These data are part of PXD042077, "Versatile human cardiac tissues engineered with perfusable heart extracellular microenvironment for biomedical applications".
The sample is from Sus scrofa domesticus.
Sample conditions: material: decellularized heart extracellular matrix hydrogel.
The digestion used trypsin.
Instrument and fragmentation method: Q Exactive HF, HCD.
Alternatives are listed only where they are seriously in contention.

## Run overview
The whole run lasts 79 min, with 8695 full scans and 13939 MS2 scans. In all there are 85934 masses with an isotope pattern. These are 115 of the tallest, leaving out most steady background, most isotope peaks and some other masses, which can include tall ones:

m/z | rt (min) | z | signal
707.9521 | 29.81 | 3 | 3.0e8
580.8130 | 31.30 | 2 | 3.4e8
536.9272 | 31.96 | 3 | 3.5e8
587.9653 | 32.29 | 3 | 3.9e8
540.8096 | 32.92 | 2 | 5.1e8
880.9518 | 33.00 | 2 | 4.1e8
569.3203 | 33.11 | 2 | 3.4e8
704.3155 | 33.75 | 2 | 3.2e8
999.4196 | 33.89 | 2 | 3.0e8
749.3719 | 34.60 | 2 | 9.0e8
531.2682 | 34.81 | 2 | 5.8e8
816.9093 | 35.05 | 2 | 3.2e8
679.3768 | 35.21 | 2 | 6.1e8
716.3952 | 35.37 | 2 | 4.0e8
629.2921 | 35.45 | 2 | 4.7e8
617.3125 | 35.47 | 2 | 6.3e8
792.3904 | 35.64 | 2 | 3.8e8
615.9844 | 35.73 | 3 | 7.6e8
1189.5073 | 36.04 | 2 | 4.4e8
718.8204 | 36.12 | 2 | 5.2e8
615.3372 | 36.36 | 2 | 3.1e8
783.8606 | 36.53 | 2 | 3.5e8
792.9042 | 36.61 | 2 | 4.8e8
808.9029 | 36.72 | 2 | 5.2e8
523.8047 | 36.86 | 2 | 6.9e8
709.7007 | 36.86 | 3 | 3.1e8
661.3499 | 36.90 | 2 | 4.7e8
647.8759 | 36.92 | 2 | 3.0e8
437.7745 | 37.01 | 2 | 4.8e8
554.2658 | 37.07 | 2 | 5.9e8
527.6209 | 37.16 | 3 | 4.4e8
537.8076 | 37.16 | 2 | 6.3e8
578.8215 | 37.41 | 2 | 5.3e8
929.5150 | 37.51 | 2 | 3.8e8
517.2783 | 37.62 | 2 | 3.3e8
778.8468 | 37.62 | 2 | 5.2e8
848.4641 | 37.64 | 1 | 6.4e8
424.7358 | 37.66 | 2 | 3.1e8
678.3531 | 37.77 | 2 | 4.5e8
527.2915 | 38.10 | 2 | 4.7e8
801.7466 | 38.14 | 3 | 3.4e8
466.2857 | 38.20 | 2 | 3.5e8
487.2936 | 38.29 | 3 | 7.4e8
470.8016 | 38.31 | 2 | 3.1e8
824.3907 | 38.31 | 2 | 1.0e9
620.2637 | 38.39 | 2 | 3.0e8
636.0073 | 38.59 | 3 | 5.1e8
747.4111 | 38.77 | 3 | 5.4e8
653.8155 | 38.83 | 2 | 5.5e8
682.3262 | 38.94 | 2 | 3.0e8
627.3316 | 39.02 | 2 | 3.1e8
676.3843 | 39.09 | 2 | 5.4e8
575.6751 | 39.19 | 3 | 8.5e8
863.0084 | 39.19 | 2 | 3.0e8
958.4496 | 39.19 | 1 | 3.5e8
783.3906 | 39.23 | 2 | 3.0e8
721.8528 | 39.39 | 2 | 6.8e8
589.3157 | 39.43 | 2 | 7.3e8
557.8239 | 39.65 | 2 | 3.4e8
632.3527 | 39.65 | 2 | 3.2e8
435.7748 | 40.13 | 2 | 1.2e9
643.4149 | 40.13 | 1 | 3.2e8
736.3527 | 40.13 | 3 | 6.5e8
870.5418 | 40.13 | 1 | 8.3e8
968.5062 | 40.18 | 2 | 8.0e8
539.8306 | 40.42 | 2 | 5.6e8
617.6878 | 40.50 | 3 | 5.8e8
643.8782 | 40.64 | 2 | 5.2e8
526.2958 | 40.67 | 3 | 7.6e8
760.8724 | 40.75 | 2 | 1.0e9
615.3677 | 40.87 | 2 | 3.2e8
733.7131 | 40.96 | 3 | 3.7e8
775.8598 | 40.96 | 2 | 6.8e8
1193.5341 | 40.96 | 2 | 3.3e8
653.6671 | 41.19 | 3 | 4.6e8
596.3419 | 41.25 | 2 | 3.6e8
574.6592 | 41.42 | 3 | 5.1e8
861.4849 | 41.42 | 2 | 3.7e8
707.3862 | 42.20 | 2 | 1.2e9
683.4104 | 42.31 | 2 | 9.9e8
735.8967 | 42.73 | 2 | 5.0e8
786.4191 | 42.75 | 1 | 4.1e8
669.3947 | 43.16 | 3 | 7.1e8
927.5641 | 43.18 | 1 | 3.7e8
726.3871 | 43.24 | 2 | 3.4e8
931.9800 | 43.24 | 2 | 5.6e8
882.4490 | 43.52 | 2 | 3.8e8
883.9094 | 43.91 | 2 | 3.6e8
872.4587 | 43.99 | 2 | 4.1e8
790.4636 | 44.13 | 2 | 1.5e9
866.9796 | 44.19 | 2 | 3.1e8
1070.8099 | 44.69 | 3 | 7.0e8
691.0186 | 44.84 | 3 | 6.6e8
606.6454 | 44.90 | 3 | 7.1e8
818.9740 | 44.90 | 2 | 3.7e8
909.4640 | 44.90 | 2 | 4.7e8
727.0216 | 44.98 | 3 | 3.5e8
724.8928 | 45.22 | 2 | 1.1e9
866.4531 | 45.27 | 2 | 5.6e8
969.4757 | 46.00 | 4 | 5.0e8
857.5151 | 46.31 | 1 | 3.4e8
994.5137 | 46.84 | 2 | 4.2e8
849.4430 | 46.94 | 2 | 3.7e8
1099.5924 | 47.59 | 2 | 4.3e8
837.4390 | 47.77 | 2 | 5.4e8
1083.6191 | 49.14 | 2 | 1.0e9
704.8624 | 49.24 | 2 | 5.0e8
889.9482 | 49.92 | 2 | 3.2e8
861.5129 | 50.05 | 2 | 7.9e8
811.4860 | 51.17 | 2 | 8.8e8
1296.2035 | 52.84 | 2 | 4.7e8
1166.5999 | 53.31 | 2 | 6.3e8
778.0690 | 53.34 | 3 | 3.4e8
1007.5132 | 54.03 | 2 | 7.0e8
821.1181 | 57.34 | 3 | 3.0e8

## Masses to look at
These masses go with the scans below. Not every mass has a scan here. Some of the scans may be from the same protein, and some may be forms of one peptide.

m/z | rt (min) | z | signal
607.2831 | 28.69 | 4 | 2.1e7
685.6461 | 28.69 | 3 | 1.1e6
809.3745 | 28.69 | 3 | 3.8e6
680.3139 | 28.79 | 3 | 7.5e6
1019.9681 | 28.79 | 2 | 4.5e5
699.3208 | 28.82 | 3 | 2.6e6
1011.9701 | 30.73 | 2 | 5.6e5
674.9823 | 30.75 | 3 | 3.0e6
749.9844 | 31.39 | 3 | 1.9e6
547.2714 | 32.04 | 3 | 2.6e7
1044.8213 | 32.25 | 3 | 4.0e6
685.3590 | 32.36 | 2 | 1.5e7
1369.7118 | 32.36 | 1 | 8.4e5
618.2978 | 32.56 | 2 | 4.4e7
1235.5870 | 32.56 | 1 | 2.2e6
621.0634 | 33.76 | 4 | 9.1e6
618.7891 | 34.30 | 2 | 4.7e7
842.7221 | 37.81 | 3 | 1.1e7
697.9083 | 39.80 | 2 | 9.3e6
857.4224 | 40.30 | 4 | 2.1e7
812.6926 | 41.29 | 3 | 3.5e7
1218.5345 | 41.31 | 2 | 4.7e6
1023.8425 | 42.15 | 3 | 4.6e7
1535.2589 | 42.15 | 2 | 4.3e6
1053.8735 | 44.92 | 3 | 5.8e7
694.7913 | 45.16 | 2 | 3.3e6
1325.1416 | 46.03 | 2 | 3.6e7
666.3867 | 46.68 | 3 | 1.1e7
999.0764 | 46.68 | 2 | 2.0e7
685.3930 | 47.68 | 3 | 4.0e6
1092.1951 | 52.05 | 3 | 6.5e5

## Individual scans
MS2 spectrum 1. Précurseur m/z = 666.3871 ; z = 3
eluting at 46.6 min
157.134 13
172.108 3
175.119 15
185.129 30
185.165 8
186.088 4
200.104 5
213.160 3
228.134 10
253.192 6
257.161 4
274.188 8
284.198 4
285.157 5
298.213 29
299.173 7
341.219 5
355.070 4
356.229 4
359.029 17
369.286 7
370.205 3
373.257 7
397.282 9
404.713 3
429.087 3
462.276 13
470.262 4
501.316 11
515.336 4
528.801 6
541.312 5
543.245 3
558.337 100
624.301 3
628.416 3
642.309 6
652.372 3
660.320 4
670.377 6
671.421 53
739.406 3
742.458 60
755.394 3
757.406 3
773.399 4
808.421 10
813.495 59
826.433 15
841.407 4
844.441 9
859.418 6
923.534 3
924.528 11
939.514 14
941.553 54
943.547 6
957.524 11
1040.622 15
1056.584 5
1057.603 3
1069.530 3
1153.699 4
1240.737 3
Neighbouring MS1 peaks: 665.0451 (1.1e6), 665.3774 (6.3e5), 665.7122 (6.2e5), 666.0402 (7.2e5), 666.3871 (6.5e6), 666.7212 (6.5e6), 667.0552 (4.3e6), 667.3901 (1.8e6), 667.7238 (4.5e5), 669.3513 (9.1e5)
Sequences that fit:
#1 IALVGSESSLVQAALGQVVR (confidence 0.99)
From: Papilin (A0A8D0TYZ0)
Assigned peaks:
157.134 a_2
172.108 internal QA-CO
175.119 y_1
185.129 b_2
185.165 internal LV-CO
186.088 internal GQ
200.104 internal QA
213.160 internal LV
228.134 internal VQ
257.161 y_2-NH3
274.188 y_2
284.198 internal ALV
285.157 internal GQV
298.213 b_3
299.173 internal VQA
341.219 internal LVQ
356.229 y_3-NH3
369.286 a_4
373.257 y_3
397.282 b_4
501.316 y_4
541.312 y_5-NH3
558.337 y_5
652.372 b_7-H2O
670.377 b_7
671.421 y_6
739.406 b_8-H2O
742.458 y_7
757.406 b_8
813.495 y_8
826.433 b_9-H2O
844.441 b_9
924.528 y_9-NH3
939.514 b_10-H2O
941.553 y_9
957.524 b_10
1040.622 y_10
1153.699 y_11
1240.737 y_12

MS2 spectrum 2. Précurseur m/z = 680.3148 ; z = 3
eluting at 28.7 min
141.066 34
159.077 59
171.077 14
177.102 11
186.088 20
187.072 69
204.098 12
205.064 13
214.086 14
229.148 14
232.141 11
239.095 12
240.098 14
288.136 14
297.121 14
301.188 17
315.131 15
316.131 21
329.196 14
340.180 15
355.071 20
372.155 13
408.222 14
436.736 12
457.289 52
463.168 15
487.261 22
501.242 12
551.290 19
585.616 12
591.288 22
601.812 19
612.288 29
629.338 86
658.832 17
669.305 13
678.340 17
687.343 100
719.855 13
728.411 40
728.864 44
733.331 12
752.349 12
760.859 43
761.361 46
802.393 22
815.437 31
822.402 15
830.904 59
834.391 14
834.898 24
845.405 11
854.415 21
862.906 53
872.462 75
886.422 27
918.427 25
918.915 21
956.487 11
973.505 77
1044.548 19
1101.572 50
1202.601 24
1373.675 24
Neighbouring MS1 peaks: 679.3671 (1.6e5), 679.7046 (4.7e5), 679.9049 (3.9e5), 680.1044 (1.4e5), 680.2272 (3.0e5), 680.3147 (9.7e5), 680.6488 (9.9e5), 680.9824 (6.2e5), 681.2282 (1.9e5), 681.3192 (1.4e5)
Sequences that fit:
#1 GEQGFM[+15.9949]GNTGATGSVGDRGPK (confidence 0.99)
From: Collagen type IV alpha 2 chain (COL4A2, A0A8D1VPA3)
Assigned peaks:
159.077 a_2
186.088 internal QG
187.072 b_2
205.064 internal M[+15.9949]G
229.148 y_4++
297.121 b_3-H2O
301.188 y_3
315.131 b_3
372.155 b_4
408.222 y_8++
436.736 y_9++
457.289 y_4
487.261 y_10++
551.290 y_12++
601.812 y_13++
629.338 y_6
658.832 y_14++
678.340 y_15-H2O++
687.343 y_15++
728.411 y_7
728.864 y_16-CH4SO++
752.349 y_16-NH3++
760.859 y_16++
761.361 y_16++ M+1
802.393 y_17-CH4SO++
815.437 y_8
830.904 y_18-CH4SO++
834.391 y_17++
834.898 y_17++ M+1
862.906 y_18++
872.462 y_9
918.427 y_19-NH3++
956.487 y_10-NH3
973.505 y_10
1044.548 y_11
1101.572 y_12
1202.601 y_13
1373.675 y_15

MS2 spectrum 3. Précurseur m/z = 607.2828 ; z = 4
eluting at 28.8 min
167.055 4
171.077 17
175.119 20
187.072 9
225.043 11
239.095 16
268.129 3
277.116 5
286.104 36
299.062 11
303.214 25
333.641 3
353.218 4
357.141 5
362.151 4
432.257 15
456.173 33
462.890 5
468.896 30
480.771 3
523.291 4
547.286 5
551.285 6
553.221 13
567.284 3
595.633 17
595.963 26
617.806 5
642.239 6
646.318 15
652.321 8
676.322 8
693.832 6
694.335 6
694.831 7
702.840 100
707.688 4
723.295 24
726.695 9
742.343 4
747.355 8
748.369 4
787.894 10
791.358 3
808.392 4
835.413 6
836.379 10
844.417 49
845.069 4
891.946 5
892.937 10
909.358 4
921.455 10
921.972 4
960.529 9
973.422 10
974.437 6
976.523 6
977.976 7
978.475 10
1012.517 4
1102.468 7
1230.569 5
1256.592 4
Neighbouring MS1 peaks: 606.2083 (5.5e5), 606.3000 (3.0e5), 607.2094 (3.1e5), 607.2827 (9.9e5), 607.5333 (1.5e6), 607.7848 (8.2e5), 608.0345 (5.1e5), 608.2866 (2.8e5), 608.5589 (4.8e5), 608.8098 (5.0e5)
Sequences that fit:
#1 GEP[+15.9949]GDP[+15.9949]GPP[+15.9949]GLP[+15.9949]GTSVRDEDEKR (confidence 0.70)
From: Collagen type IV alpha 2 chain (COL4A2, A0A8D1VPA3), if the peptide is right
Assigned peaks:
171.077 internal P[+15.9949]G
175.119 y_1
187.072 b_2
268.129 internal P[+15.9949]GP
286.104 internal P[+15.9949]GD
303.214 y_2
357.141 b_4
432.257 y_3
456.173 internal P[+15.9949]GDP[+15.9949]G
468.896 y_12+++
547.286 y_4
551.285 internal P[+15.9949]GPP[+15.9949]GL
567.284 y_9++
595.633 y_16+++
595.963 y_16+++ M+1
617.806 y_10++
642.239 b_7
646.318 y_11++
652.321 y_18+++
676.322 y_5
693.832 y_12-H2O++
694.335 y_12-H2O++ M+1
694.831 y_12-H2O++ M+2
702.840 y_12++
747.355 y_21+++
787.894 y_14++
791.358 y_6
835.413 y_15-H2O++
844.417 y_15++
892.937 y_16++
909.358 b_10
921.455 y_17++
977.976 y_18++
978.475 y_18++ M+1

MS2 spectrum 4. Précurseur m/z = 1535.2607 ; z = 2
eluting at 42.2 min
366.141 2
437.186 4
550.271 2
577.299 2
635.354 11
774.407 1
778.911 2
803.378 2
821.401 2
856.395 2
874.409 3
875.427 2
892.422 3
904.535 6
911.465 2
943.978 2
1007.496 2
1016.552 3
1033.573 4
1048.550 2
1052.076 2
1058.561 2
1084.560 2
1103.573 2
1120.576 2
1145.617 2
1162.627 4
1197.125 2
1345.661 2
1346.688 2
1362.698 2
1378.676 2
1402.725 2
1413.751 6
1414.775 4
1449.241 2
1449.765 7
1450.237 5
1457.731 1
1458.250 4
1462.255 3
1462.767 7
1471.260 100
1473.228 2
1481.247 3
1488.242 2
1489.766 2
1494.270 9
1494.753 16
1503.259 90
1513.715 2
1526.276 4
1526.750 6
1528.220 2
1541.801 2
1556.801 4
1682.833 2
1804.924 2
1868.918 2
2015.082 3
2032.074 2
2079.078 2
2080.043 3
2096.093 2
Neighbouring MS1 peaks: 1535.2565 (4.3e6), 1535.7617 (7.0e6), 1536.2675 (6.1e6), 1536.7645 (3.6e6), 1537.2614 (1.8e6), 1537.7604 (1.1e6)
Sequences that fit:
#1 SYWLSTTAPLPM[+15.9949]M[+15.9949]PVAEEEIRPYISR (confidence 0.90)
From: Collagen type IV alpha 2 chain (COL4A2, A0A8D1VPA3)
Assigned peaks:
437.186 b_3
550.271 b_4
635.354 y_5
892.422 b_8-H2O
904.535 y_7
1007.496 b_9
1016.552 y_8-NH3
1033.573 y_8
1120.576 b_10
1145.617 y_9-NH3
1162.627 y_9
1345.661 y_11-NH3
1362.698 y_11
1503.259 prec-CH4SO++
1526.276 prec-H2O++
1526.750 prec-NH3++
1541.801 y_13-NH3
2096.093 y_18-CH4SO

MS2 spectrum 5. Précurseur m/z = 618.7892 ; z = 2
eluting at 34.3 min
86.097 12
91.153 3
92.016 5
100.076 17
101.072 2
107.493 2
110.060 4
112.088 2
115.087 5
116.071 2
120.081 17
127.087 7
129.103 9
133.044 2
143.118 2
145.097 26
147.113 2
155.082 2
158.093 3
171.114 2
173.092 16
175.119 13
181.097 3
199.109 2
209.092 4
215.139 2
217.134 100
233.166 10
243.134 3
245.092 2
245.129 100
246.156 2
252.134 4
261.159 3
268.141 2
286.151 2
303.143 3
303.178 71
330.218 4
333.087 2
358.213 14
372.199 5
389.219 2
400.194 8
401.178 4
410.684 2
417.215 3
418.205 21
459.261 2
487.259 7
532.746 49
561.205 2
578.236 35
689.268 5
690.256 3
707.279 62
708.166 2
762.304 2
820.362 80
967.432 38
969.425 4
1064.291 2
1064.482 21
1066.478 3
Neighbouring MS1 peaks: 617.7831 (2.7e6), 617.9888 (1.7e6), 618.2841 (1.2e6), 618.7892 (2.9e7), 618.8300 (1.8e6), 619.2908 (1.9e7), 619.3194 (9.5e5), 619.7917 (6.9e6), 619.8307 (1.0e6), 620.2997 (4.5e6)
Sequences that fit:
#1 ATPFIEC[+57.0215]N[+0.9840]GAR (confidence 0.99)
From: Collagen type IV alpha 2 chain (COL4A2, A0A8D1VPA3)
Assigned peaks:
86.097 immonium L/I
112.088 immonium R-NH3
120.081 immonium F
133.044 immonium C(cam)
145.097 a_2
155.082 b_2-H2O
158.093 y_1-NH3
171.114 internal TP-CO
173.092 b_2
175.119 y_1
181.097 internal TP-H2O
199.109 internal TP
215.139 internal IE-CO
217.134 internal PF-CO
233.166 internal FI-CO
243.134 internal IE
245.129 internal PF
246.156 y_2
252.134 b_3-H2O
261.159 internal FI
286.151 y_3-NH3
303.178 y_3
333.087 internal C[+57.0215]N[+0.9840]G
358.213 internal PFI
389.219 a_4
400.194 y_4-H2O
401.178 y_4-NH3
410.684 y_7++
417.215 b_4
418.205 y_4
459.261 internal TPFI
487.259 internal PFIE
532.746 y_9++
561.205 y_5-NH3
578.236 y_5
689.268 y_6-H2O
690.256 y_6-NH3
707.279 y_6
820.362 y_7
967.432 y_8
1064.482 y_9

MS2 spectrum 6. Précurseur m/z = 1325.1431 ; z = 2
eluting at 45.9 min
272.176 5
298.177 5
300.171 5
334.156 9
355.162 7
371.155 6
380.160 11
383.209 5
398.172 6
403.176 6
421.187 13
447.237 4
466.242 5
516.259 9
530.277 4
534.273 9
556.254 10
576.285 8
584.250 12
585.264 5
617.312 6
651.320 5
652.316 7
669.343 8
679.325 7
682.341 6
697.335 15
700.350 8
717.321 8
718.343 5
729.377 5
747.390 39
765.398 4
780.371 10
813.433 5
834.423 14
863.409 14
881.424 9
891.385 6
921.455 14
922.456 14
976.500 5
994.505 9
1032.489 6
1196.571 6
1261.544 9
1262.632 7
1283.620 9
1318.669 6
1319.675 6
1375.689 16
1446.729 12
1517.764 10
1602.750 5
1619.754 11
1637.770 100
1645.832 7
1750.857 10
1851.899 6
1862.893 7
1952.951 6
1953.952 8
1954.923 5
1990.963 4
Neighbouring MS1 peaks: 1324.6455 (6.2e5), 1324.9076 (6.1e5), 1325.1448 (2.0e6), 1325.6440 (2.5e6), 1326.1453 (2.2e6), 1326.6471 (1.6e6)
Sequences that fit:
#1 YSFWLTTIPEQSFQSSP[+15.9949]SADTLK (confidence 0.70)
From: Collagen type IV alpha 2 chain (COL4A2, A0A8D1VPA3), if the peptide is right
Assigned peaks:
272.176 internal WL-CO
300.171 internal WL
334.156 internal FW
355.162 internal PEQ
380.160 b_3-H2O
398.172 b_3
403.176 internal SFW-H2O
421.187 internal SFW
447.237 internal FWL
534.273 internal SFWL
556.254 a_4
584.250 b_4
617.312 y_6-NH3
669.343 a_5
679.325 b_5-H2O
697.335 b_5
717.321 internal PEQSFQ
729.377 y_7-H2O
747.390 y_7
780.371 b_6-H2O
834.423 y_8
881.424 b_7-H2O
921.455 y_9
922.456 y_9 M+1
994.505 b_8-H2O
1032.489 y_10-NH3
1283.620 y_12
1619.754 y_15-H2O
1637.770 y_15
1750.857 y_16
1851.899 y_17
1952.951 y_18
1953.952 y_18 M+1

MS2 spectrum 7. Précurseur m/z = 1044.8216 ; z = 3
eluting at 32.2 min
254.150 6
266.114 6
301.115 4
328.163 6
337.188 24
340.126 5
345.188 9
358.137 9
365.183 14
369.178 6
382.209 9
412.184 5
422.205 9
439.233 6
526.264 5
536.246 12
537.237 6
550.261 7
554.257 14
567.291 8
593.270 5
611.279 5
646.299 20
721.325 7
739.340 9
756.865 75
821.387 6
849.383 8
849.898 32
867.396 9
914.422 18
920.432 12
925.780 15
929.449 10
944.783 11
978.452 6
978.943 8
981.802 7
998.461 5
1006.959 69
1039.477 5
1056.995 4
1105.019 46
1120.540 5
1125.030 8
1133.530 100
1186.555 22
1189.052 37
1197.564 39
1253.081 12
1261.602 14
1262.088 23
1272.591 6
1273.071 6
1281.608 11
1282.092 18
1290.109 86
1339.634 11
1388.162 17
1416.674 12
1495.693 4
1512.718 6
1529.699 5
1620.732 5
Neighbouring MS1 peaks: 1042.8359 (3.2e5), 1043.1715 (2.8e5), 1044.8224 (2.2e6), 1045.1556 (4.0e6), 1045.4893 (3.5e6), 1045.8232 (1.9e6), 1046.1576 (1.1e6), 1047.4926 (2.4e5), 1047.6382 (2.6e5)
Sequences that fit:
#1 GDQGPVGQQGPVGQEGEP[+15.9949]GRP[+15.9949]GSP[+15.9949]GLP[+15.9949]GMP[+15.9949]GR (confidence 0.65)
#2 GDQGPVGQQGPVGQEGEP[+15.9949]GRP[+15.9949]GSP[+15.9949]GLPGM[+15.9949]P[+15.9949]GR (confidence 0.05)
The fragments leave the site open.
From: Collagen type IV alpha 2 chain (COL4A2, A0A8D1VPA3), if the peptide is right
Assigned peaks, taking the likeliest candidate:
254.150 internal GPV
301.115 b_3
328.163 y_3-NH3
340.126 b_4-H2O
345.188 y_3
358.137 b_4
382.209 internal QGPV
526.264 a_6
536.246 b_6-H2O
537.237 b_6-NH3
554.257 b_6
567.291 internal PVGQQG
593.270 b_7-H2O
611.279 b_7
646.299 y_6
721.325 b_8-H2O
739.340 b_8
756.865 y_15++
821.387 y_16++
849.383 b_9-H2O
849.898 y_17++
867.396 b_9
914.422 y_18++
929.449 y_9
944.783 y_29+++
978.452 y_19++
1006.959 y_20++
1105.019 y_22++
1120.540 b_12
1133.530 y_23++
1186.555 y_12
1189.052 y_24-NH3++
1197.564 y_24++
1253.081 y_25-NH3++
1290.109 y_26++
1339.634 y_27++
1388.162 y_28++
1416.674 y_29++
1495.693 y_15-NH3
1512.718 y_15
1529.699 y_31-NH3++
1620.732 b_17

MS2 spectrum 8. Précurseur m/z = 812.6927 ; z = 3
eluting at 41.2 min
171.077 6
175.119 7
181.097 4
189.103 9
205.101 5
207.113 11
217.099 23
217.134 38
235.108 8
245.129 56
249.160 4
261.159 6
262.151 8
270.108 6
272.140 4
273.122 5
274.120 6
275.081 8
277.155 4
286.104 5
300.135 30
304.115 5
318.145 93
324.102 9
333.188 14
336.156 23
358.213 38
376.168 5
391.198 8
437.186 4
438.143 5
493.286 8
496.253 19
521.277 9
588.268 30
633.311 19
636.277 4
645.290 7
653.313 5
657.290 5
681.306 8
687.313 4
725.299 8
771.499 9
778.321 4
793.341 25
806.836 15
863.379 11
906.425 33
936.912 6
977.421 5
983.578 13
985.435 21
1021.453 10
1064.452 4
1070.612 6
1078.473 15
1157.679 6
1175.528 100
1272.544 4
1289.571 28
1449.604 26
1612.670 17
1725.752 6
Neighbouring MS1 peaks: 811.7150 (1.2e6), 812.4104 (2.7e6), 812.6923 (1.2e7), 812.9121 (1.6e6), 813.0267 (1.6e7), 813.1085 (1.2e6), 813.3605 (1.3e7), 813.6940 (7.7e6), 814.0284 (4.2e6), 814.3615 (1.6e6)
Sequences that fit:
#1 FSTMPFLYC[+57.0215]NPGDIC[+57.0215]HYASR (confidence 0.99)
From: Collagen type IV alpha 2 chain (COL4A2, A0A8D1VPA3)
Assigned peaks:
175.119 y_1
207.113 a_2
217.099 b_2-H2O
217.134 internal PF-CO
235.108 b_2
245.129 internal PF
249.160 internal LY-CO
261.159 internal FL
262.151 y_2
270.108 internal PGD
274.120 internal IC[+57.0215]
275.081 internal C[+57.0215]N
277.155 internal LY
318.145 b_3-H2O
324.102 internal YC[+57.0215]
333.188 y_3
336.156 b_3
358.213 internal PFL
376.168 internal MPF
437.186 internal LYC[+57.0215]
438.143 internal YC[+57.0215]N
496.253 y_4
521.277 internal PFLY
588.268 y_10++
633.311 y_5
645.290 y_11++
681.306 internal PFLYC[+57.0215]
725.299 y_12++
793.341 y_6
806.836 y_13++
863.379 y_14++
906.425 y_7
936.912 y_15++
985.435 y_16++
1021.453 y_8
1078.473 y_9
1175.528 y_10
1272.544 y_11-NH3
1289.571 y_11
1449.604 y_12
1612.670 y_13
1725.752 y_14

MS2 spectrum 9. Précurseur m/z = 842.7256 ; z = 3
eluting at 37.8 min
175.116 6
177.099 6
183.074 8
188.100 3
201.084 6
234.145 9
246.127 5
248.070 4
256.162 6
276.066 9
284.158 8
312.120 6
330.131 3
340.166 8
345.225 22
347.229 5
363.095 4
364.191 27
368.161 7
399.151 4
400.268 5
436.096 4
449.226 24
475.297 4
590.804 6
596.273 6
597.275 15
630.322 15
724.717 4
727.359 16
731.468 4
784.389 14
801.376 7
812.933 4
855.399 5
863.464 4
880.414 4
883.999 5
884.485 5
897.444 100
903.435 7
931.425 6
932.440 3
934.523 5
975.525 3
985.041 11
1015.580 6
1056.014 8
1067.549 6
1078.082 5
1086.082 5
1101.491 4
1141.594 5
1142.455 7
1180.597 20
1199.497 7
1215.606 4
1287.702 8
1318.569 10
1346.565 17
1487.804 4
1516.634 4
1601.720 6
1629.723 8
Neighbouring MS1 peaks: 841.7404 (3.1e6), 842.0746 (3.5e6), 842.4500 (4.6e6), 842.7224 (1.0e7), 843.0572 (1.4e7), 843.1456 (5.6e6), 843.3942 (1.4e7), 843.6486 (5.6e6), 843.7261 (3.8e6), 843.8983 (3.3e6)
Sequences that fit:
#1 GDDGAP[+15.9949]GRDGLDGFP[+15.9949]GLP[+15.9949]GPP[+15.9949]GDGIR (confidence 0.35)
From: Collagen type IV alpha 2 chain (COL4A2, A0A8D1VPA3), if the peptide is right
Assigned peaks:
345.225 y_3
364.191 y_7++
449.226 y_9++
590.804 y_12++
630.322 y_6
784.389 y_8
880.414 y_9-NH3
897.444 y_9
1056.014 y_21++
1067.549 y_11
1180.597 y_12
1199.497 b_13
1318.569 a_14
1346.565 b_14
1516.634 b_16
1601.720 a_17
1629.723 b_17

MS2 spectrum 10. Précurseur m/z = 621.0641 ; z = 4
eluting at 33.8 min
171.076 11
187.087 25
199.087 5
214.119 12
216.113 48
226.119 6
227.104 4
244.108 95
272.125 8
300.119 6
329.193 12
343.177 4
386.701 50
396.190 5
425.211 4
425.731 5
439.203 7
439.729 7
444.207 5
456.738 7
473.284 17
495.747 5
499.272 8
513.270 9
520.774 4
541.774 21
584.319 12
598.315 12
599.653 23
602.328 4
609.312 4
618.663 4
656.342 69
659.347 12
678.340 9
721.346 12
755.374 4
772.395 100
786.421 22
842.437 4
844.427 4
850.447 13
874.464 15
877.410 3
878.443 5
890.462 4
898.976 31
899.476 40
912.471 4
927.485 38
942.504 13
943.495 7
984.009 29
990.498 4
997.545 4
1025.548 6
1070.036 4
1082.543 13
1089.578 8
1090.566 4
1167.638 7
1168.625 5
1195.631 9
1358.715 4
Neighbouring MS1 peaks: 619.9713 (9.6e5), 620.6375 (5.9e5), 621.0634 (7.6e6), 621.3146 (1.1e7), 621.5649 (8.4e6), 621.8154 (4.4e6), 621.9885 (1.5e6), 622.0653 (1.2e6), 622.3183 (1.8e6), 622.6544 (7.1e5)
Sequences that fit:
#1 GWVGDP[+15.9949]GPQGRP[+15.9949]GVFGLP[+15.9949]GEKGP[+15.9949]R (confidence 0.75)
From: Collagen type IV alpha 2 chain (COL4A2, A0A8D1VPA3), if the peptide is right
Assigned peaks:
171.076 internal P[+15.9949]G
216.113 a_2
226.119 internal PQ
244.108 b_2
272.125 internal VGD
300.119 internal P[+15.9949]GE
343.177 b_3
386.701 y_7++
396.190 internal P[+15.9949]GPQ
473.284 y_4
584.319 y_5-H2O
599.653 y_17+++
602.328 y_5
609.312 internal P[+15.9949]GPQGR
618.663 y_18+++
656.342 y_19+++
659.347 y_6
755.374 y_7-NH3
772.395 y_7
786.421 y_15++
850.447 y_16++
890.462 y_17-NH3++
898.976 y_17++
899.476 y_17++ M+1
927.485 y_18++
942.504 y_9
984.009 y_19++
1070.036 y_21++
1089.578 y_10
1358.715 y_13

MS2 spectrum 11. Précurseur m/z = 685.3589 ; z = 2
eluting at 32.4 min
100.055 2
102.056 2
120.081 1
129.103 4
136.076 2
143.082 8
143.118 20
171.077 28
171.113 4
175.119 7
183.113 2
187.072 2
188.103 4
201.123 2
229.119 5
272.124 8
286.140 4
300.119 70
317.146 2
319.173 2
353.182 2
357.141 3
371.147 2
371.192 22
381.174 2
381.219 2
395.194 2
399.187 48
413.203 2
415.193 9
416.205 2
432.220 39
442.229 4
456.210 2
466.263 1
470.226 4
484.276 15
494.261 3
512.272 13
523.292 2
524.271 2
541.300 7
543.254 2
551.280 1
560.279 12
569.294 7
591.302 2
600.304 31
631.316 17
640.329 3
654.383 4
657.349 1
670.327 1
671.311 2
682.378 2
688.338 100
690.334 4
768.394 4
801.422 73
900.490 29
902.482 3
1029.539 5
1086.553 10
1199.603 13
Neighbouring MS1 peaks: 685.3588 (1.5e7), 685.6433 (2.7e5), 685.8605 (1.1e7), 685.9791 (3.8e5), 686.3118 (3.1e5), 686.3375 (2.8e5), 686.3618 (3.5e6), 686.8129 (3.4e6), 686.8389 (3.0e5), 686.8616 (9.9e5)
Sequences that fit:
#1 GLP[+15.9949]GEVLGAQP[+15.9949]GSR (confidence 0.90)
From: Collagen type IV alpha 2 chain (COL4A2, A0A8D1VPA3)
Assigned peaks:
102.056 immonium E
143.082 internal P[+15.9949]G-CO
143.118 a_2
171.077 internal P[+15.9949]G
171.113 b_2
175.119 y_1
187.072 internal GE
201.123 internal EV-CO
229.119 internal EV
286.140 internal GEV
300.119 internal P[+15.9949]GE
319.173 y_3
399.187 internal P[+15.9949]GEV
413.203 internal LP[+15.9949]GE
415.193 y_4-NH3
432.220 y_4
442.229 a_5
470.226 b_5
512.272 internal P[+15.9949]GEVL
541.300 a_6
543.254 y_5-NH3
551.280 b_6-H2O
560.279 y_5
569.294 b_6
591.302 y_12-H2O++
600.304 y_12++
631.316 y_6
654.383 a_7
670.327 y_7-H2O
671.311 y_7-NH3
682.378 b_7
688.338 y_7
801.422 y_8
900.490 y_9
1029.539 y_10
1086.553 y_11
1199.603 y_12

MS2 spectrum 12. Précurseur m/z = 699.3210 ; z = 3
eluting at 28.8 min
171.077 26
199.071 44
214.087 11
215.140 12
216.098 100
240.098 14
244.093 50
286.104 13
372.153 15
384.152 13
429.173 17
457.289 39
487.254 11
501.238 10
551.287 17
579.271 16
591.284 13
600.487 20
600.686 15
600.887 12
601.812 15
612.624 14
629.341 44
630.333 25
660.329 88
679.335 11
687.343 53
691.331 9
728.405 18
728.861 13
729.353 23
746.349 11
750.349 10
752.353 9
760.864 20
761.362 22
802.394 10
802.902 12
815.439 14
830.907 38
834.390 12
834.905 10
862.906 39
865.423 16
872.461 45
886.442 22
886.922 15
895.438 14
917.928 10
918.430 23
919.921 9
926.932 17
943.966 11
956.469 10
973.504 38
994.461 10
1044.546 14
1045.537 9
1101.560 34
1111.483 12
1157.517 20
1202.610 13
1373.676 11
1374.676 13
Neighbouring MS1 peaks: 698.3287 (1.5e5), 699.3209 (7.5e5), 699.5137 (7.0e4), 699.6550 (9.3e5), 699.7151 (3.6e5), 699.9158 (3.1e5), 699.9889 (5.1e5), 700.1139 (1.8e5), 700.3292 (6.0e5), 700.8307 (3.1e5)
Compared with scan 2, this peptide measures about 57.02 Da heavier. Recurring here: that scan's y_12++, y_13, y_13++, y_15, y_15++, y_16++, y_17++ and y_18++. Moved by the same mass: that scan's b_2 to 244.093, b_3 to 372.153, b_4 to 429.173.
Sequences that fit:
#1 [+57.0215]-GEQGFM[+15.9949]GNTGATGSVGDRGPK (confidence 0.65)
#2 GE[+57.0215]QGFM[+15.9949]GNTGATGSVGDRGPK (confidence 0.05)
The fragments leave the site open.
From: Collagen type IV alpha 2 chain (COL4A2, A0A8D1VPA3), if the peptide is right
Assigned peaks, taking the likeliest candidate:
216.098 a_2
244.093 b_2
372.153 b_3
429.173 b_4
457.289 y_4
487.254 y_10++
551.287 y_12++
601.812 y_13++
629.341 y_6
687.343 y_15++
728.405 y_7
728.861 y_16-CH4SO++
752.353 y_16-NH3++
760.864 y_16++
761.362 y_16++ M+1
802.394 y_17-CH4SO++
802.902 y_17-CH4SO++ M+1
815.439 y_8
830.907 y_18-CH4SO++
834.390 y_17++
862.906 y_18++
872.461 y_9
917.928 y_19-H2O++
918.430 y_19-NH3++
926.932 y_19++
973.504 y_10
1044.546 y_11
1101.560 y_12
1202.610 y_13
1373.676 y_15
1374.676 y_15 M+1

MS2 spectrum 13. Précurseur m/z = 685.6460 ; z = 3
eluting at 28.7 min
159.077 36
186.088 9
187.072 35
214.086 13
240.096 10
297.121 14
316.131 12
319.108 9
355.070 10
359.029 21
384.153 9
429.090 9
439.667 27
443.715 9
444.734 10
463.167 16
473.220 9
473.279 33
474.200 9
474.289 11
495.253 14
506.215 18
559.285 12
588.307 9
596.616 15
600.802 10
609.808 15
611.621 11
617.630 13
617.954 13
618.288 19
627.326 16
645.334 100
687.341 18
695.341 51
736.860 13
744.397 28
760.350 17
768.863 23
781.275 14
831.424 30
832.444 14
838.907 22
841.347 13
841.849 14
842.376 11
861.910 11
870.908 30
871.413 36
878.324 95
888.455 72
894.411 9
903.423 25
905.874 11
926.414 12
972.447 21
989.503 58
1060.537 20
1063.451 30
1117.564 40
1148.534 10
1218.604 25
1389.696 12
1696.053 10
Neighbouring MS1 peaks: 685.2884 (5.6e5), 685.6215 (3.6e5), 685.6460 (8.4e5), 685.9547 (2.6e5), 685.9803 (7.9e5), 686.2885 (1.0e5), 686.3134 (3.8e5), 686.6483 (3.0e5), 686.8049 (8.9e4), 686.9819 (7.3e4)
Relative to scan 2, the neutral mass is about 15.99 Da heavier. Shared peaks include that scan's b_2. Moved by the same mass: that scan's y_4 to 473.279, y_6 to 645.334, y_7 to 744.397, y_8 to 831.424, y_9 to 888.455.
Sequences that fit:
#1 GEQGFM[+15.9949]GNTGATGSVGDRGP[+15.9949]K (confidence 0.70)
From: Collagen type IV alpha 2 chain (COL4A2, A0A8D1VPA3), if the peptide is right
Assigned peaks:
159.077 a_2
186.088 internal QG
187.072 b_2
297.121 b_3-H2O
319.108 internal M[+15.9949]GN
444.734 y_9++
473.279 y_4
495.253 y_10++
559.285 y_12++
588.307 y_5
600.802 y_13-H2O++
609.808 y_13++
627.326 y_6-H2O
645.334 y_6
695.341 y_15++
736.860 y_16-CH4SO++
744.397 y_7
760.350 y_16-NH3++
768.863 y_16++
831.424 y_8
838.907 y_18-CH4SO++
842.376 y_17++
861.910 y_18-H2O++
870.908 y_18++
871.413 y_9-NH3
888.455 y_9
926.414 y_19-NH3++
989.503 y_10
1060.537 y_11
1117.564 y_12
1218.604 y_13
1389.696 y_15

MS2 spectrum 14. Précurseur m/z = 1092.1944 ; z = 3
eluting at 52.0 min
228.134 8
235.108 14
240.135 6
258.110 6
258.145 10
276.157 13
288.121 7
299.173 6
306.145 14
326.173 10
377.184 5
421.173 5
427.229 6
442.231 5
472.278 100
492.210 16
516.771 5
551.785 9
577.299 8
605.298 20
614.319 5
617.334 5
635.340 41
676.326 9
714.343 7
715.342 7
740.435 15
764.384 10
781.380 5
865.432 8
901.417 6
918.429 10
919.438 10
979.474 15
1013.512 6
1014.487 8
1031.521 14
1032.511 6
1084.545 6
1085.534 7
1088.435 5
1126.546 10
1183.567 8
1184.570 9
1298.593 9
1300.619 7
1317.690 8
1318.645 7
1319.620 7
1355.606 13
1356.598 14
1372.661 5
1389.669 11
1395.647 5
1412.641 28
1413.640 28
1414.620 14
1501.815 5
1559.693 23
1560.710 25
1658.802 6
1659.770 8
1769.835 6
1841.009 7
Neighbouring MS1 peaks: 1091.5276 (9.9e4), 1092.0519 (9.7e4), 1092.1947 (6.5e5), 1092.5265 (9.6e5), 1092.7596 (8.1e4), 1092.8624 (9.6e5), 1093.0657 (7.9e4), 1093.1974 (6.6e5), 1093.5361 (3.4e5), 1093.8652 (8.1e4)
Sequences that fit:
#1 AYAADIANQLATDAVQVFGGN[+0.9840]GFNTEYPVEK (confidence 0.98)
From: Medium-chain specific acyl-CoA dehydrogenase, mitochondrial (ACADM, P41367)
Assigned peaks:
228.134 internal VQ
235.108 b_2
258.110 internal AAD
258.145 y_2-H2O
276.157 y_2
288.121 internal ATD
299.173 internal IAN
306.145 b_3
326.173 internal PVE
377.184 b_4
421.173 internal YAAD
427.229 internal IANQ
472.278 y_4
492.210 b_5
577.299 a_6
605.298 b_6
617.334 y_5-H2O
635.340 y_5
676.326 b_7
764.384 y_6
865.432 y_7
901.417 b_9-NH3
918.429 b_9
919.438 b_9 M+1
979.474 y_8
1013.512 b_10-H2O
1014.487 b_10-NH3
1031.521 b_10
1084.545 b_11-H2O
1085.534 b_11-NH3
1126.546 y_9
1183.567 y_10
1184.570 y_10 M+1
1298.593 y_11
1300.619 b_13-H2O
1318.645 b_13
1355.606 y_12
1389.669 b_14
1412.641 y_13
1413.640 y_13 M+1
1559.693 y_14

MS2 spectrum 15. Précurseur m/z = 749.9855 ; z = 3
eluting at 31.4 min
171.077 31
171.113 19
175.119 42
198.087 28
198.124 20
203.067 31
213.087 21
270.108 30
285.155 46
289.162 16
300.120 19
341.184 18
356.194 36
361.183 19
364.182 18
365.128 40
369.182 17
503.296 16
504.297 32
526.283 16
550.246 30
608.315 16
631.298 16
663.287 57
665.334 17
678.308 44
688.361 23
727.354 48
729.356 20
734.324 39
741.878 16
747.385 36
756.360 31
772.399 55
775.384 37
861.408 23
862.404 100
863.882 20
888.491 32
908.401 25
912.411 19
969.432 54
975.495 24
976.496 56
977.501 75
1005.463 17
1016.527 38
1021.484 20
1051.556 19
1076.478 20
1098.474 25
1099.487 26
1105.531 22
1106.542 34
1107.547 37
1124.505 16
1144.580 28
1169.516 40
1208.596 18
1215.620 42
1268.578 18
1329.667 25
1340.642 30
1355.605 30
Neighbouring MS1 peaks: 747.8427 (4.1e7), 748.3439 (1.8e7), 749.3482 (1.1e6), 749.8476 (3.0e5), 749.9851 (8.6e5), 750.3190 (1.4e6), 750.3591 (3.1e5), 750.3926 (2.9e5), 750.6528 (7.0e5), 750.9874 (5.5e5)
Sequences that fit:
#1 FGC[+57.0215]C[+57.0215]PDGVSVAEGPHQAGC[+57.0215]SR (confidence 0.99)
From: Papilin (A0A8D0TYZ0)
Assigned peaks:
175.119 y_1
270.108 internal PDG
365.128 b_3
550.246 y_5
678.308 y_6
756.360 y_15++
862.404 y_17++
912.411 y_8
969.432 y_9
1098.474 y_10
1099.487 y_10 M+1
1169.516 y_11
1268.578 y_12
1355.605 y_13

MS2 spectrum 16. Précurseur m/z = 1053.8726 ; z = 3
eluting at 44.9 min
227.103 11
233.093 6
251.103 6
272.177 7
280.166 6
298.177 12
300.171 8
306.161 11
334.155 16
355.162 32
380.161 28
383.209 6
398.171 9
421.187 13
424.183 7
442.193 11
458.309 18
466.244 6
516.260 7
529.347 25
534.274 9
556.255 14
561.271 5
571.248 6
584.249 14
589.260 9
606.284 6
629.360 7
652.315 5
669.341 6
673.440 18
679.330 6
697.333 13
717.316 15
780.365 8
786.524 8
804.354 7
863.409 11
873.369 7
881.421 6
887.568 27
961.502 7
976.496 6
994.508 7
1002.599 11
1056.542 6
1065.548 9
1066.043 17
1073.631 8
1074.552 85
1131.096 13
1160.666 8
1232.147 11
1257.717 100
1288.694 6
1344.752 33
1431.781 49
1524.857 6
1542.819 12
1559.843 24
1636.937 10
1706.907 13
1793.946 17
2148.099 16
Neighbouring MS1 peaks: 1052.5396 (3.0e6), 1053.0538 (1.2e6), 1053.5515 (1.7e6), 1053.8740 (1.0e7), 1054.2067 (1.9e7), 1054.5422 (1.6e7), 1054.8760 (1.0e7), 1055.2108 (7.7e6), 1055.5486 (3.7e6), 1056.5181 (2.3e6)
Sequences that fit: no peptide assigned

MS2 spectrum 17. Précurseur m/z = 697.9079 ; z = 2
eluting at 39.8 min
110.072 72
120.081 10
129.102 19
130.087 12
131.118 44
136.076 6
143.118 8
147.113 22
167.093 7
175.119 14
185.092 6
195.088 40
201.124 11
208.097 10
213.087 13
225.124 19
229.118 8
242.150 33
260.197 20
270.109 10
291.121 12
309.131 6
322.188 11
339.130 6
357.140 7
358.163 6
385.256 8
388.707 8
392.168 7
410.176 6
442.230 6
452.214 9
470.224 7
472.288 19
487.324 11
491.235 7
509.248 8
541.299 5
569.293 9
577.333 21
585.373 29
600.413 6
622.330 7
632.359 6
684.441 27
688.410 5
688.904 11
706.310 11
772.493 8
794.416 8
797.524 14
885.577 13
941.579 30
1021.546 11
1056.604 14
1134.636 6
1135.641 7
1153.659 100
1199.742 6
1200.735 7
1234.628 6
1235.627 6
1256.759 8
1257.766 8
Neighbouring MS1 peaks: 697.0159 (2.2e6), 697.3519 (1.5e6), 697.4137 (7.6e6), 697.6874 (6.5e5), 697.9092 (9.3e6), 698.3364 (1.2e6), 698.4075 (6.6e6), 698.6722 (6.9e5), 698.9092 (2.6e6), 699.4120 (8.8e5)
Sequences that fit:
#1 LQPDGSLVISPLR (confidence 0.99)
From: Papilin (A0A8D0TYZ0)
Assigned peaks:
175.119 y_1
225.124 b_2-NH3
242.150 b_2
270.109 internal PDG
357.140 internal PDGS
385.256 y_3
470.224 internal PDGSL
472.288 y_4
569.293 internal PDGSLV
577.333 y_11++
585.373 y_5
632.359 y_12-H2O++
684.441 y_6
688.904 prec-H2O++
797.524 y_7
941.579 y_9
1056.604 y_10
1135.641 y_11-H2O
1153.659 y_11

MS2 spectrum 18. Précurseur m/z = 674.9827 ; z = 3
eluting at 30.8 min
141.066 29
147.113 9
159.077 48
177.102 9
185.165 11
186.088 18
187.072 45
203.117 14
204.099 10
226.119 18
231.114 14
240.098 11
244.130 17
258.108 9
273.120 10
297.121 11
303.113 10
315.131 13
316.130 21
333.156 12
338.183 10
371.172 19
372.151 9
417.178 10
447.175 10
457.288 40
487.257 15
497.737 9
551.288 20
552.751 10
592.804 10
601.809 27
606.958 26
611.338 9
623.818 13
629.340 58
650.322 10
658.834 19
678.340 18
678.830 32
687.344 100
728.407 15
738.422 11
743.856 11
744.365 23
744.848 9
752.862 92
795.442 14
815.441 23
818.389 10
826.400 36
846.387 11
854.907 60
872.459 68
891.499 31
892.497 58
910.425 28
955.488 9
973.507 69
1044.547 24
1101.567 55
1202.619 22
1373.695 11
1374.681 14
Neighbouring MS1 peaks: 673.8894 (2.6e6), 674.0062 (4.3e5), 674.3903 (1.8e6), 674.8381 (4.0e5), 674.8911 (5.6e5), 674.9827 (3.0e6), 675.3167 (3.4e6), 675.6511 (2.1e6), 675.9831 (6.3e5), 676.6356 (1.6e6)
Relative to scan 2, this peptide measures about 16.00 Da lighter. Shared peaks include scan 2's y_11, y_12, y_12++, y_13, y_13++, y_14++, y_15 and y_15++. Shifted by that mass, divided by the ion's charge: scan 2's y_16++ to 752.862, y_17++ to 826.400, y_18++ to 854.907.
Sequences that fit:
#1 GEQGFMGNTGATGSVGDRGPK (confidence 0.99)
From: Collagen type IV alpha 2 chain (COL4A2, A0A8D1VPA3)
Assigned peaks:
147.113 y_1
159.077 a_2
186.088 internal QG
187.072 b_2
226.119 internal GSV-H2O
240.098 internal EQ-H2O
244.130 internal GSV
258.108 internal EQ
273.120 internal GNT
297.121 b_3-H2O
303.113 internal MGN
315.131 b_3
333.156 internal QGF
372.151 b_4
457.288 y_4
487.257 y_10++
551.288 y_12++
592.804 y_13-H2O++
601.809 y_13++
629.340 y_6
650.322 y_14-NH3++
658.834 y_14++
678.340 y_15-H2O++
678.830 y_15-NH3++
687.344 y_15++
728.407 y_7
743.856 y_16-H2O++
752.862 y_16++
815.441 y_8
826.400 y_17++
846.387 y_18-NH3++
854.907 y_18++
872.459 y_9
910.425 y_19-NH3++
955.488 y_10-H2O
973.507 y_10
1044.547 y_11
1101.567 y_12
1202.619 y_13
1373.695 y_15

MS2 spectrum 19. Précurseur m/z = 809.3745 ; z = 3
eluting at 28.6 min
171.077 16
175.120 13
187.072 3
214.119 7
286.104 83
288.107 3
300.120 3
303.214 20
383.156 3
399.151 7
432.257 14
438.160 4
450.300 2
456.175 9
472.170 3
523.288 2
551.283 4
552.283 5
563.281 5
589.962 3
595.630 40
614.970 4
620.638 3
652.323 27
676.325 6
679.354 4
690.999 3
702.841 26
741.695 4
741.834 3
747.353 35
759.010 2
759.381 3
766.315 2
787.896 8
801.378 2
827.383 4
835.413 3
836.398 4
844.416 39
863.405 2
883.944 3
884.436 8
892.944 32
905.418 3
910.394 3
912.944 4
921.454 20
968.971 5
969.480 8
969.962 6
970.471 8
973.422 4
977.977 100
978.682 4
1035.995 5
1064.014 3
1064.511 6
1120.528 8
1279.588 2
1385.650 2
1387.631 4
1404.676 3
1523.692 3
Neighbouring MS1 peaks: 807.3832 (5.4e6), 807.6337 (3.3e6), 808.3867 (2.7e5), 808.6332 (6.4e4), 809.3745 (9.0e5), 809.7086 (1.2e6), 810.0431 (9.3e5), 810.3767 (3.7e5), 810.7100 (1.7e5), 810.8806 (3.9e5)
Sequences that fit:
#1 GEP[+15.9949]GDP[+15.9949]GPP[+15.9949]GLP[+15.9949]GTSVRDEDEKR (confidence 0.75)
From: Collagen type IV alpha 2 chain (COL4A2, A0A8D1VPA3), if the peptide is right
Assigned peaks:
171.077 internal P[+15.9949]G
175.120 y_1
187.072 b_2
286.104 internal P[+15.9949]GD
300.120 b_3
303.214 y_2
383.156 internal DP[+15.9949]GP
399.151 internal P[+15.9949]GDP[+15.9949]
432.257 y_3
456.175 internal P[+15.9949]GDP[+15.9949]G
472.170 b_5
551.283 internal P[+15.9949]GPP[+15.9949]GL
676.325 y_5
702.841 y_12++
747.353 y_21+++
759.381 y_13++
787.896 y_14++
835.413 y_15-H2O++
844.416 y_15++
883.944 y_16-H2O++
884.436 y_16-NH3++
892.944 y_16++
912.944 y_17-NH3++
921.454 y_17++
968.971 y_18-H2O++
969.480 y_18-H2O++ M+1
977.977 y_18++
1120.528 y_21++
1404.676 y_12

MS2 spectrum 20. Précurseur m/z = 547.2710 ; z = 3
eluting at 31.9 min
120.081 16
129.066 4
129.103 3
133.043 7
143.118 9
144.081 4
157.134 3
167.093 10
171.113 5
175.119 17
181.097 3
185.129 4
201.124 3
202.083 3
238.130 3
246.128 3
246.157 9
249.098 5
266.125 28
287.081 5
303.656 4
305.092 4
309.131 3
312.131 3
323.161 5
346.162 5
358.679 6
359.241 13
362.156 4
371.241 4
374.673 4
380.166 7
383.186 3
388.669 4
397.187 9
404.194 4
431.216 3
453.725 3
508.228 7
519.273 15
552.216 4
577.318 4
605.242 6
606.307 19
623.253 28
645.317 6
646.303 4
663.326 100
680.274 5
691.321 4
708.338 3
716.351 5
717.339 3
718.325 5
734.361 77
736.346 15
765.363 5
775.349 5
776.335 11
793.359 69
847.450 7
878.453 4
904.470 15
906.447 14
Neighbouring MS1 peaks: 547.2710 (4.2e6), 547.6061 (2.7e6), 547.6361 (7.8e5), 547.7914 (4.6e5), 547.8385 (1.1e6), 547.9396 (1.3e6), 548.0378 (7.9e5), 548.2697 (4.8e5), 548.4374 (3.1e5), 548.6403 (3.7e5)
Sequences that fit:
#1 [+57.0215]-AHNQDLGLAGSC[+57.0215]LAR (confidence 0.75)
#2 AH[+57.0215]NQDLGLAGSC[+57.0215]LAR (confidence 0.15)
The fragments leave the site open.
From: Collagen type IV alpha 2 chain (COL4A2, A0A8D1VPA3)
Assigned peaks, taking the likeliest candidate:
129.066 b_1
133.043 immonium C(cam)
143.118 internal LG-CO
157.134 internal LA-CO
171.113 internal LG
175.119 y_1
185.129 internal LA
238.130 a_2
246.157 y_2
266.125 b_2
287.081 internal GSC[+57.0215]-H2O
303.656 y_5++
305.092 internal GSC[+57.0215]
312.131 b_5++
323.161 y_6-H2O++
358.679 y_7-H2O++
359.241 y_3
362.156 b_3-H2O
380.166 b_3
388.669 b_7-NH3++
397.187 b_7++
453.725 b_8++
508.228 b_4
519.273 y_4
605.242 b_5-H2O
606.307 y_5
623.253 b_5
645.317 y_6-H2O
646.303 y_6-NH3
663.326 y_6
716.351 y_7-H2O
717.339 y_7-NH3
718.325 b_6-H2O
734.361 y_7
736.346 b_6
765.363 a_7
775.349 b_7-H2O
776.335 b_7-NH3
793.359 b_7
847.450 y_8
878.453 a_8
904.470 y_9
906.447 b_8

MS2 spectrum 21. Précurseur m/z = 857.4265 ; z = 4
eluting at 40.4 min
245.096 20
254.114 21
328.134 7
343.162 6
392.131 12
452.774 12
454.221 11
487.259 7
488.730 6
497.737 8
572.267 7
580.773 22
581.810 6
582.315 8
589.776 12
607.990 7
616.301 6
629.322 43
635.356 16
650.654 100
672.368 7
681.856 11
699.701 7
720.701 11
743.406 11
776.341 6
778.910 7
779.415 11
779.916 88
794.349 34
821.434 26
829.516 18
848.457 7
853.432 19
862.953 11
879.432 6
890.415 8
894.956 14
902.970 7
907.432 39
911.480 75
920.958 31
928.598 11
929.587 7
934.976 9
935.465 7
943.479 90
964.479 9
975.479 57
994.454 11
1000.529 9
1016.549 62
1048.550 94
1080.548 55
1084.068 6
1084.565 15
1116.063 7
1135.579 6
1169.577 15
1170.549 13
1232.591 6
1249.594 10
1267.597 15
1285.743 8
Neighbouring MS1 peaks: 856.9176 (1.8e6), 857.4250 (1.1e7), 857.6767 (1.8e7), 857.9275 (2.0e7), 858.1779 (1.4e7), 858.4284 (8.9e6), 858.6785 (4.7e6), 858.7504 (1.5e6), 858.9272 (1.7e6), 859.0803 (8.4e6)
Compared with scan 4, the neutral mass is about 357.17 Da heavier. Shared peaks include scan 4's y_5. Moved by the same mass: scan 4's b_3 to 794.349 (b_6 here), b_4 to 907.432 (b_7 here).
Sequences that fit:
#1 NDKSYWLSTTAPLPM[+15.9949]M[+15.9949]PVAEEEIRPYISR (confidence 0.90)
From: Collagen type IV alpha 2 chain (COL4A2, A0A8D1VPA3)
Assigned peaks:
245.096 internal PM[+15.9949]
392.131 internal PM[+15.9949]M[+15.9949]
452.774 y_7++
454.221 b_7++
488.730 b_8-H2O++
497.737 b_8++
581.810 y_9++
582.315 y_9++ M+1
589.776 b_10-H2O++
635.356 y_5
650.654 y_16+++
681.856 y_11++
720.701 y_18+++
776.341 b_6-H2O
779.916 y_13++
794.349 b_6
821.434 y_14-CH4SO++
853.432 y_14++
879.432 a_7
907.432 b_7
943.479 y_16-CH4SO++
975.479 y_16++
1016.549 y_8-NH3
1048.550 y_18-CH4SO++
1080.548 y_18++
1084.068 y_19-CH4SO++
1084.565 y_19-CH4SO++ M+1
1116.063 y_19++
1249.594 b_11-H2O
1267.597 b_11

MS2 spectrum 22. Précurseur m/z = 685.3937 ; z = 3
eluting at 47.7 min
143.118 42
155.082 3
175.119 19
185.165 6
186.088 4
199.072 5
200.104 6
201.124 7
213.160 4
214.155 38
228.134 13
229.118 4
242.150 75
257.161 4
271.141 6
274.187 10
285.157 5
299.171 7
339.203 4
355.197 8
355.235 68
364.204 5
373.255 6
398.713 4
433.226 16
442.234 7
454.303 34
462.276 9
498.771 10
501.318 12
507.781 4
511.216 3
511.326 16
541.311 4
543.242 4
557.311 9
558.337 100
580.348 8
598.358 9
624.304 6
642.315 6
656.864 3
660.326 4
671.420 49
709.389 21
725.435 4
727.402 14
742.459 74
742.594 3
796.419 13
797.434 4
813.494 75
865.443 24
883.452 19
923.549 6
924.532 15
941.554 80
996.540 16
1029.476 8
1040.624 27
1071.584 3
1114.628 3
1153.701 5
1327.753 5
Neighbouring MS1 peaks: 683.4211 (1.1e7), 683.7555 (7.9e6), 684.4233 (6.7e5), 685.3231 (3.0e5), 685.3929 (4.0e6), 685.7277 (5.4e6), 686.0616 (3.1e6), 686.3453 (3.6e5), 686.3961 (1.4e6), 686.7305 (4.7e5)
Compared with scan 1, this peptide measures about 57.02 Da heavier. Shared peaks include that scan's y_4, y_5, y_6, y_7, y_8, y_9, y_10 and y_11. Moved by the same mass: that scan's b_2 to 242.150, b_3 to 355.235, b_4 to 454.303, b_7 to 727.402.
Sequences that fit:
#1 [+57.0215]-IALVGSESSLVQAALGQVVR (confidence 0.70)
From: Papilin (A0A8D0TYZ0), if the peptide is right
Assigned peaks:
143.118 a_1
175.119 y_1
185.165 internal LV-CO
186.088 internal GQ
200.104 internal QA
201.124 internal SL
213.160 internal LV
214.155 a_2
228.134 internal VQ
242.150 b_2
257.161 y_2-NH3
271.141 internal QAA
274.187 y_2
285.157 internal GQV
299.171 internal VQA
355.235 b_3
373.255 y_3
454.303 b_4
501.318 y_4
511.326 b_5
541.311 y_5-NH3
558.337 y_5
580.348 b_6-H2O
598.358 b_6
671.420 y_6
709.389 b_7-H2O
725.435 y_7-NH3
727.402 b_7
742.459 y_7
796.419 b_8-H2O
813.494 y_8
883.452 b_9-H2O
924.532 y_9-NH3
941.554 y_9
996.540 b_10-H2O
1040.624 y_10
1153.701 y_11

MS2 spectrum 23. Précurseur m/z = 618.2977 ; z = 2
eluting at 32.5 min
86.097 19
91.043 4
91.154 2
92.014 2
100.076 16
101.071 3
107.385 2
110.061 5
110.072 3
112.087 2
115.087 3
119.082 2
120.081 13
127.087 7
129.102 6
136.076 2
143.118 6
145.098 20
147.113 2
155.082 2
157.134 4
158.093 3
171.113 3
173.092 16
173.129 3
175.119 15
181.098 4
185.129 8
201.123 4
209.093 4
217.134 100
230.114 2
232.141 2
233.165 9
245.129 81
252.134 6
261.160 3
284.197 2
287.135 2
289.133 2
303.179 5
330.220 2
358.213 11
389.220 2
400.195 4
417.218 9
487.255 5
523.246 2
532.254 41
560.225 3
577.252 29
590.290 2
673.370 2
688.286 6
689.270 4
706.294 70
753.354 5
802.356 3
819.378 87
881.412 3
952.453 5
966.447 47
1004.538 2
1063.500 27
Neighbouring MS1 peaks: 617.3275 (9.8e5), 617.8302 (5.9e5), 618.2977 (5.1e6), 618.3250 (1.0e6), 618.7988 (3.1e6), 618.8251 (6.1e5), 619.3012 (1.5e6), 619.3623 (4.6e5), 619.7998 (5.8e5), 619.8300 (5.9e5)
Against scan 5, this peptide measures about 0.98 Da lighter. Shared peaks include scan 5's b_2, b_4, y_1 and y_3. Shifted by that mass, divided by the ion's charge: that scan's y_5 to 577.252, y_6 to 706.294, y_8 to 966.447, y_9 to 1063.500, y_9++ to 532.254.
Sequences that fit:
#1 ATPFIEC[+57.0215]NGAR (confidence 0.99)
From: Collagen type IV alpha 2 chain (COL4A2, A0A8D1VPA3)
Assigned peaks:
86.097 immonium L/I
112.087 immonium R-NH3
120.081 immonium F
145.098 a_2
155.082 b_2-H2O
158.093 y_1-NH3
173.092 b_2
175.119 y_1
217.134 internal PF-CO
233.165 internal FI-CO
245.129 internal PF
252.134 b_3-H2O
261.160 internal FI
289.133 y_5++
303.179 y_3
358.213 internal PFI
389.220 a_4
400.195 y_4-NH3
417.218 b_4
487.255 internal PFIE
523.246 y_9-H2O++
532.254 y_9++
560.225 y_5-NH3
577.252 y_5
688.286 y_6-H2O
689.270 y_6-NH3
706.294 y_6
802.356 y_7-NH3
819.378 b_7
966.447 y_8
1063.500 y_9
Another precursor seems to contribute: IAVAQYSDNVR, charge 2, m/z 618.32; its peaks: b_2 185.129, b_3 284.197, y_5 590.290, y_6 753.354, y_7 881.412, y_8 952.453

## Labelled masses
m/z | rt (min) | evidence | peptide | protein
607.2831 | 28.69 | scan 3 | GEP[+15.9949]GDP[+15.9949]GPP[+15.9949]GLP[+15.9949]GTSVRDEDEKR (uncertain) | COL4A2, if the peptide is right
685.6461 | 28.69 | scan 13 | GEQGFM[+15.9949]GNTGATGSVGDRGP[+15.9949]K (uncertain) | COL4A2, if the peptide is right
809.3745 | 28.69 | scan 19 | GEP[+15.9949]GDP[+15.9949]GPP[+15.9949]GLP[+15.9949]GTSVRDEDEKR (uncertain) | COL4A2, if the peptide is right
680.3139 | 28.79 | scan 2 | GEQGFM[+15.9949]GNTGATGSVGDRGPK | COL4A2
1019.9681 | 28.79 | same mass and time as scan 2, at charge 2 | GEQGFM[+15.9949]GNTGATGSVGDRGPK | COL4A2
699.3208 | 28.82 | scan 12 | [+57.0215]-GEQGFM[+15.9949]GNTGATGSVGDRGPK (uncertain) | COL4A2, if the peptide is right
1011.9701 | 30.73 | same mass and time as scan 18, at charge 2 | GEQGFMGNTGATGSVGDRGPK | COL4A2
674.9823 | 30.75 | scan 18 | GEQGFMGNTGATGSVGDRGPK | COL4A2
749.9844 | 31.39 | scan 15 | FGC[+57.0215]C[+57.0215]PDGVSVAEGPHQAGC[+57.0215]SR | Papilin (A0A8D0TYZ0)
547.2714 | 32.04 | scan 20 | [+57.0215]-AHNQDLGLAGSC[+57.0215]LAR (site uncertain) | COL4A2
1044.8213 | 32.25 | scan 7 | GDQGPVGQQGPVGQEGEP[+15.9949]GRP[+15.9949]GSP[+15.9949]GLP[+15.9949]GMP[+15.9949]GR (uncertain) | COL4A2, if the peptide is right
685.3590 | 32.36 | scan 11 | GLP[+15.9949]GEVLGAQP[+15.9949]GSR | COL4A2
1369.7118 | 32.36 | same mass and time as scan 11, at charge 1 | GLP[+15.9949]GEVLGAQP[+15.9949]GSR | COL4A2
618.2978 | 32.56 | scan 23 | ATPFIEC[+57.0215]NGAR | COL4A2
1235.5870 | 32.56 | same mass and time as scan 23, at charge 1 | ATPFIEC[+57.0215]NGAR | COL4A2
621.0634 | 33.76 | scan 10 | GWVGDP[+15.9949]GPQGRP[+15.9949]GVFGLP[+15.9949]GEKGP[+15.9949]R (uncertain) | COL4A2, if the peptide is right
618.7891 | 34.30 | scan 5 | ATPFIEC[+57.0215]N[+0.9840]GAR | COL4A2
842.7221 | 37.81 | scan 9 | GDDGAP[+15.9949]GRDGLDGFP[+15.9949]GLP[+15.9949]GPP[+15.9949]GDGIR (only a guess) | COL4A2, if the peptide is right
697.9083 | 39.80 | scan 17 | LQPDGSLVISPLR | Papilin (A0A8D0TYZ0)
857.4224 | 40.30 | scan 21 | NDKSYWLSTTAPLPM[+15.9949]M[+15.9949]PVAEEEIRPYISR | COL4A2
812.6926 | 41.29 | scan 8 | FSTMPFLYC[+57.0215]NPGDIC[+57.0215]HYASR | COL4A2
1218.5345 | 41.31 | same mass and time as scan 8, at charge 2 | FSTMPFLYC[+57.0215]NPGDIC[+57.0215]HYASR | COL4A2
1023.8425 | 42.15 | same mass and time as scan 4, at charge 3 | SYWLSTTAPLPM[+15.9949]M[+15.9949]PVAEEEIRPYISR | COL4A2
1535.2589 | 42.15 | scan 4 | SYWLSTTAPLPM[+15.9949]M[+15.9949]PVAEEEIRPYISR | COL4A2
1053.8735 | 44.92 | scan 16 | unknown | -
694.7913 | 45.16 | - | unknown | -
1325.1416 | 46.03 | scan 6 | YSFWLTTIPEQSFQSSP[+15.9949]SADTLK (uncertain) | COL4A2, if the peptide is right
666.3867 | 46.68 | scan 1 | IALVGSESSLVQAALGQVVR | Papilin (A0A8D0TYZ0)
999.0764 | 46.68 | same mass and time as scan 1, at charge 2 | IALVGSESSLVQAALGQVVR | Papilin (A0A8D0TYZ0)
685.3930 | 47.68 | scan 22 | [+57.0215]-IALVGSESSLVQAALGQVVR (uncertain) | Papilin (A0A8D0TYZ0), if the peptide is right
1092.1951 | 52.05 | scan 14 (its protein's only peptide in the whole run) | AYAADIANQLATDAVQVFGGN[+0.9840]GFNTEYPVEK | ACADM (rests on one peptide)

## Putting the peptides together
- Scans 1, 15 and 17: 3 peptides of Papilin (A0A8D0TYZ0). These scans cover residues 679-699, 925-944 and 971-983 of its 1325 residues. Scan 22 may belong here too.
- Scans 2, 4, 5, 8, 11, 18, 20, 21 and 23: 7 peptides of Collagen type IV alpha 2 chain (COL4A2, A0A8D1VPA3). These scans cover residues 924-937, 1503-1523, 1679-1742 and 1805-1815 of its 1865 residues. Scans 3, 6, 7, 9, 10, 12, 13 and 19 may belong here too.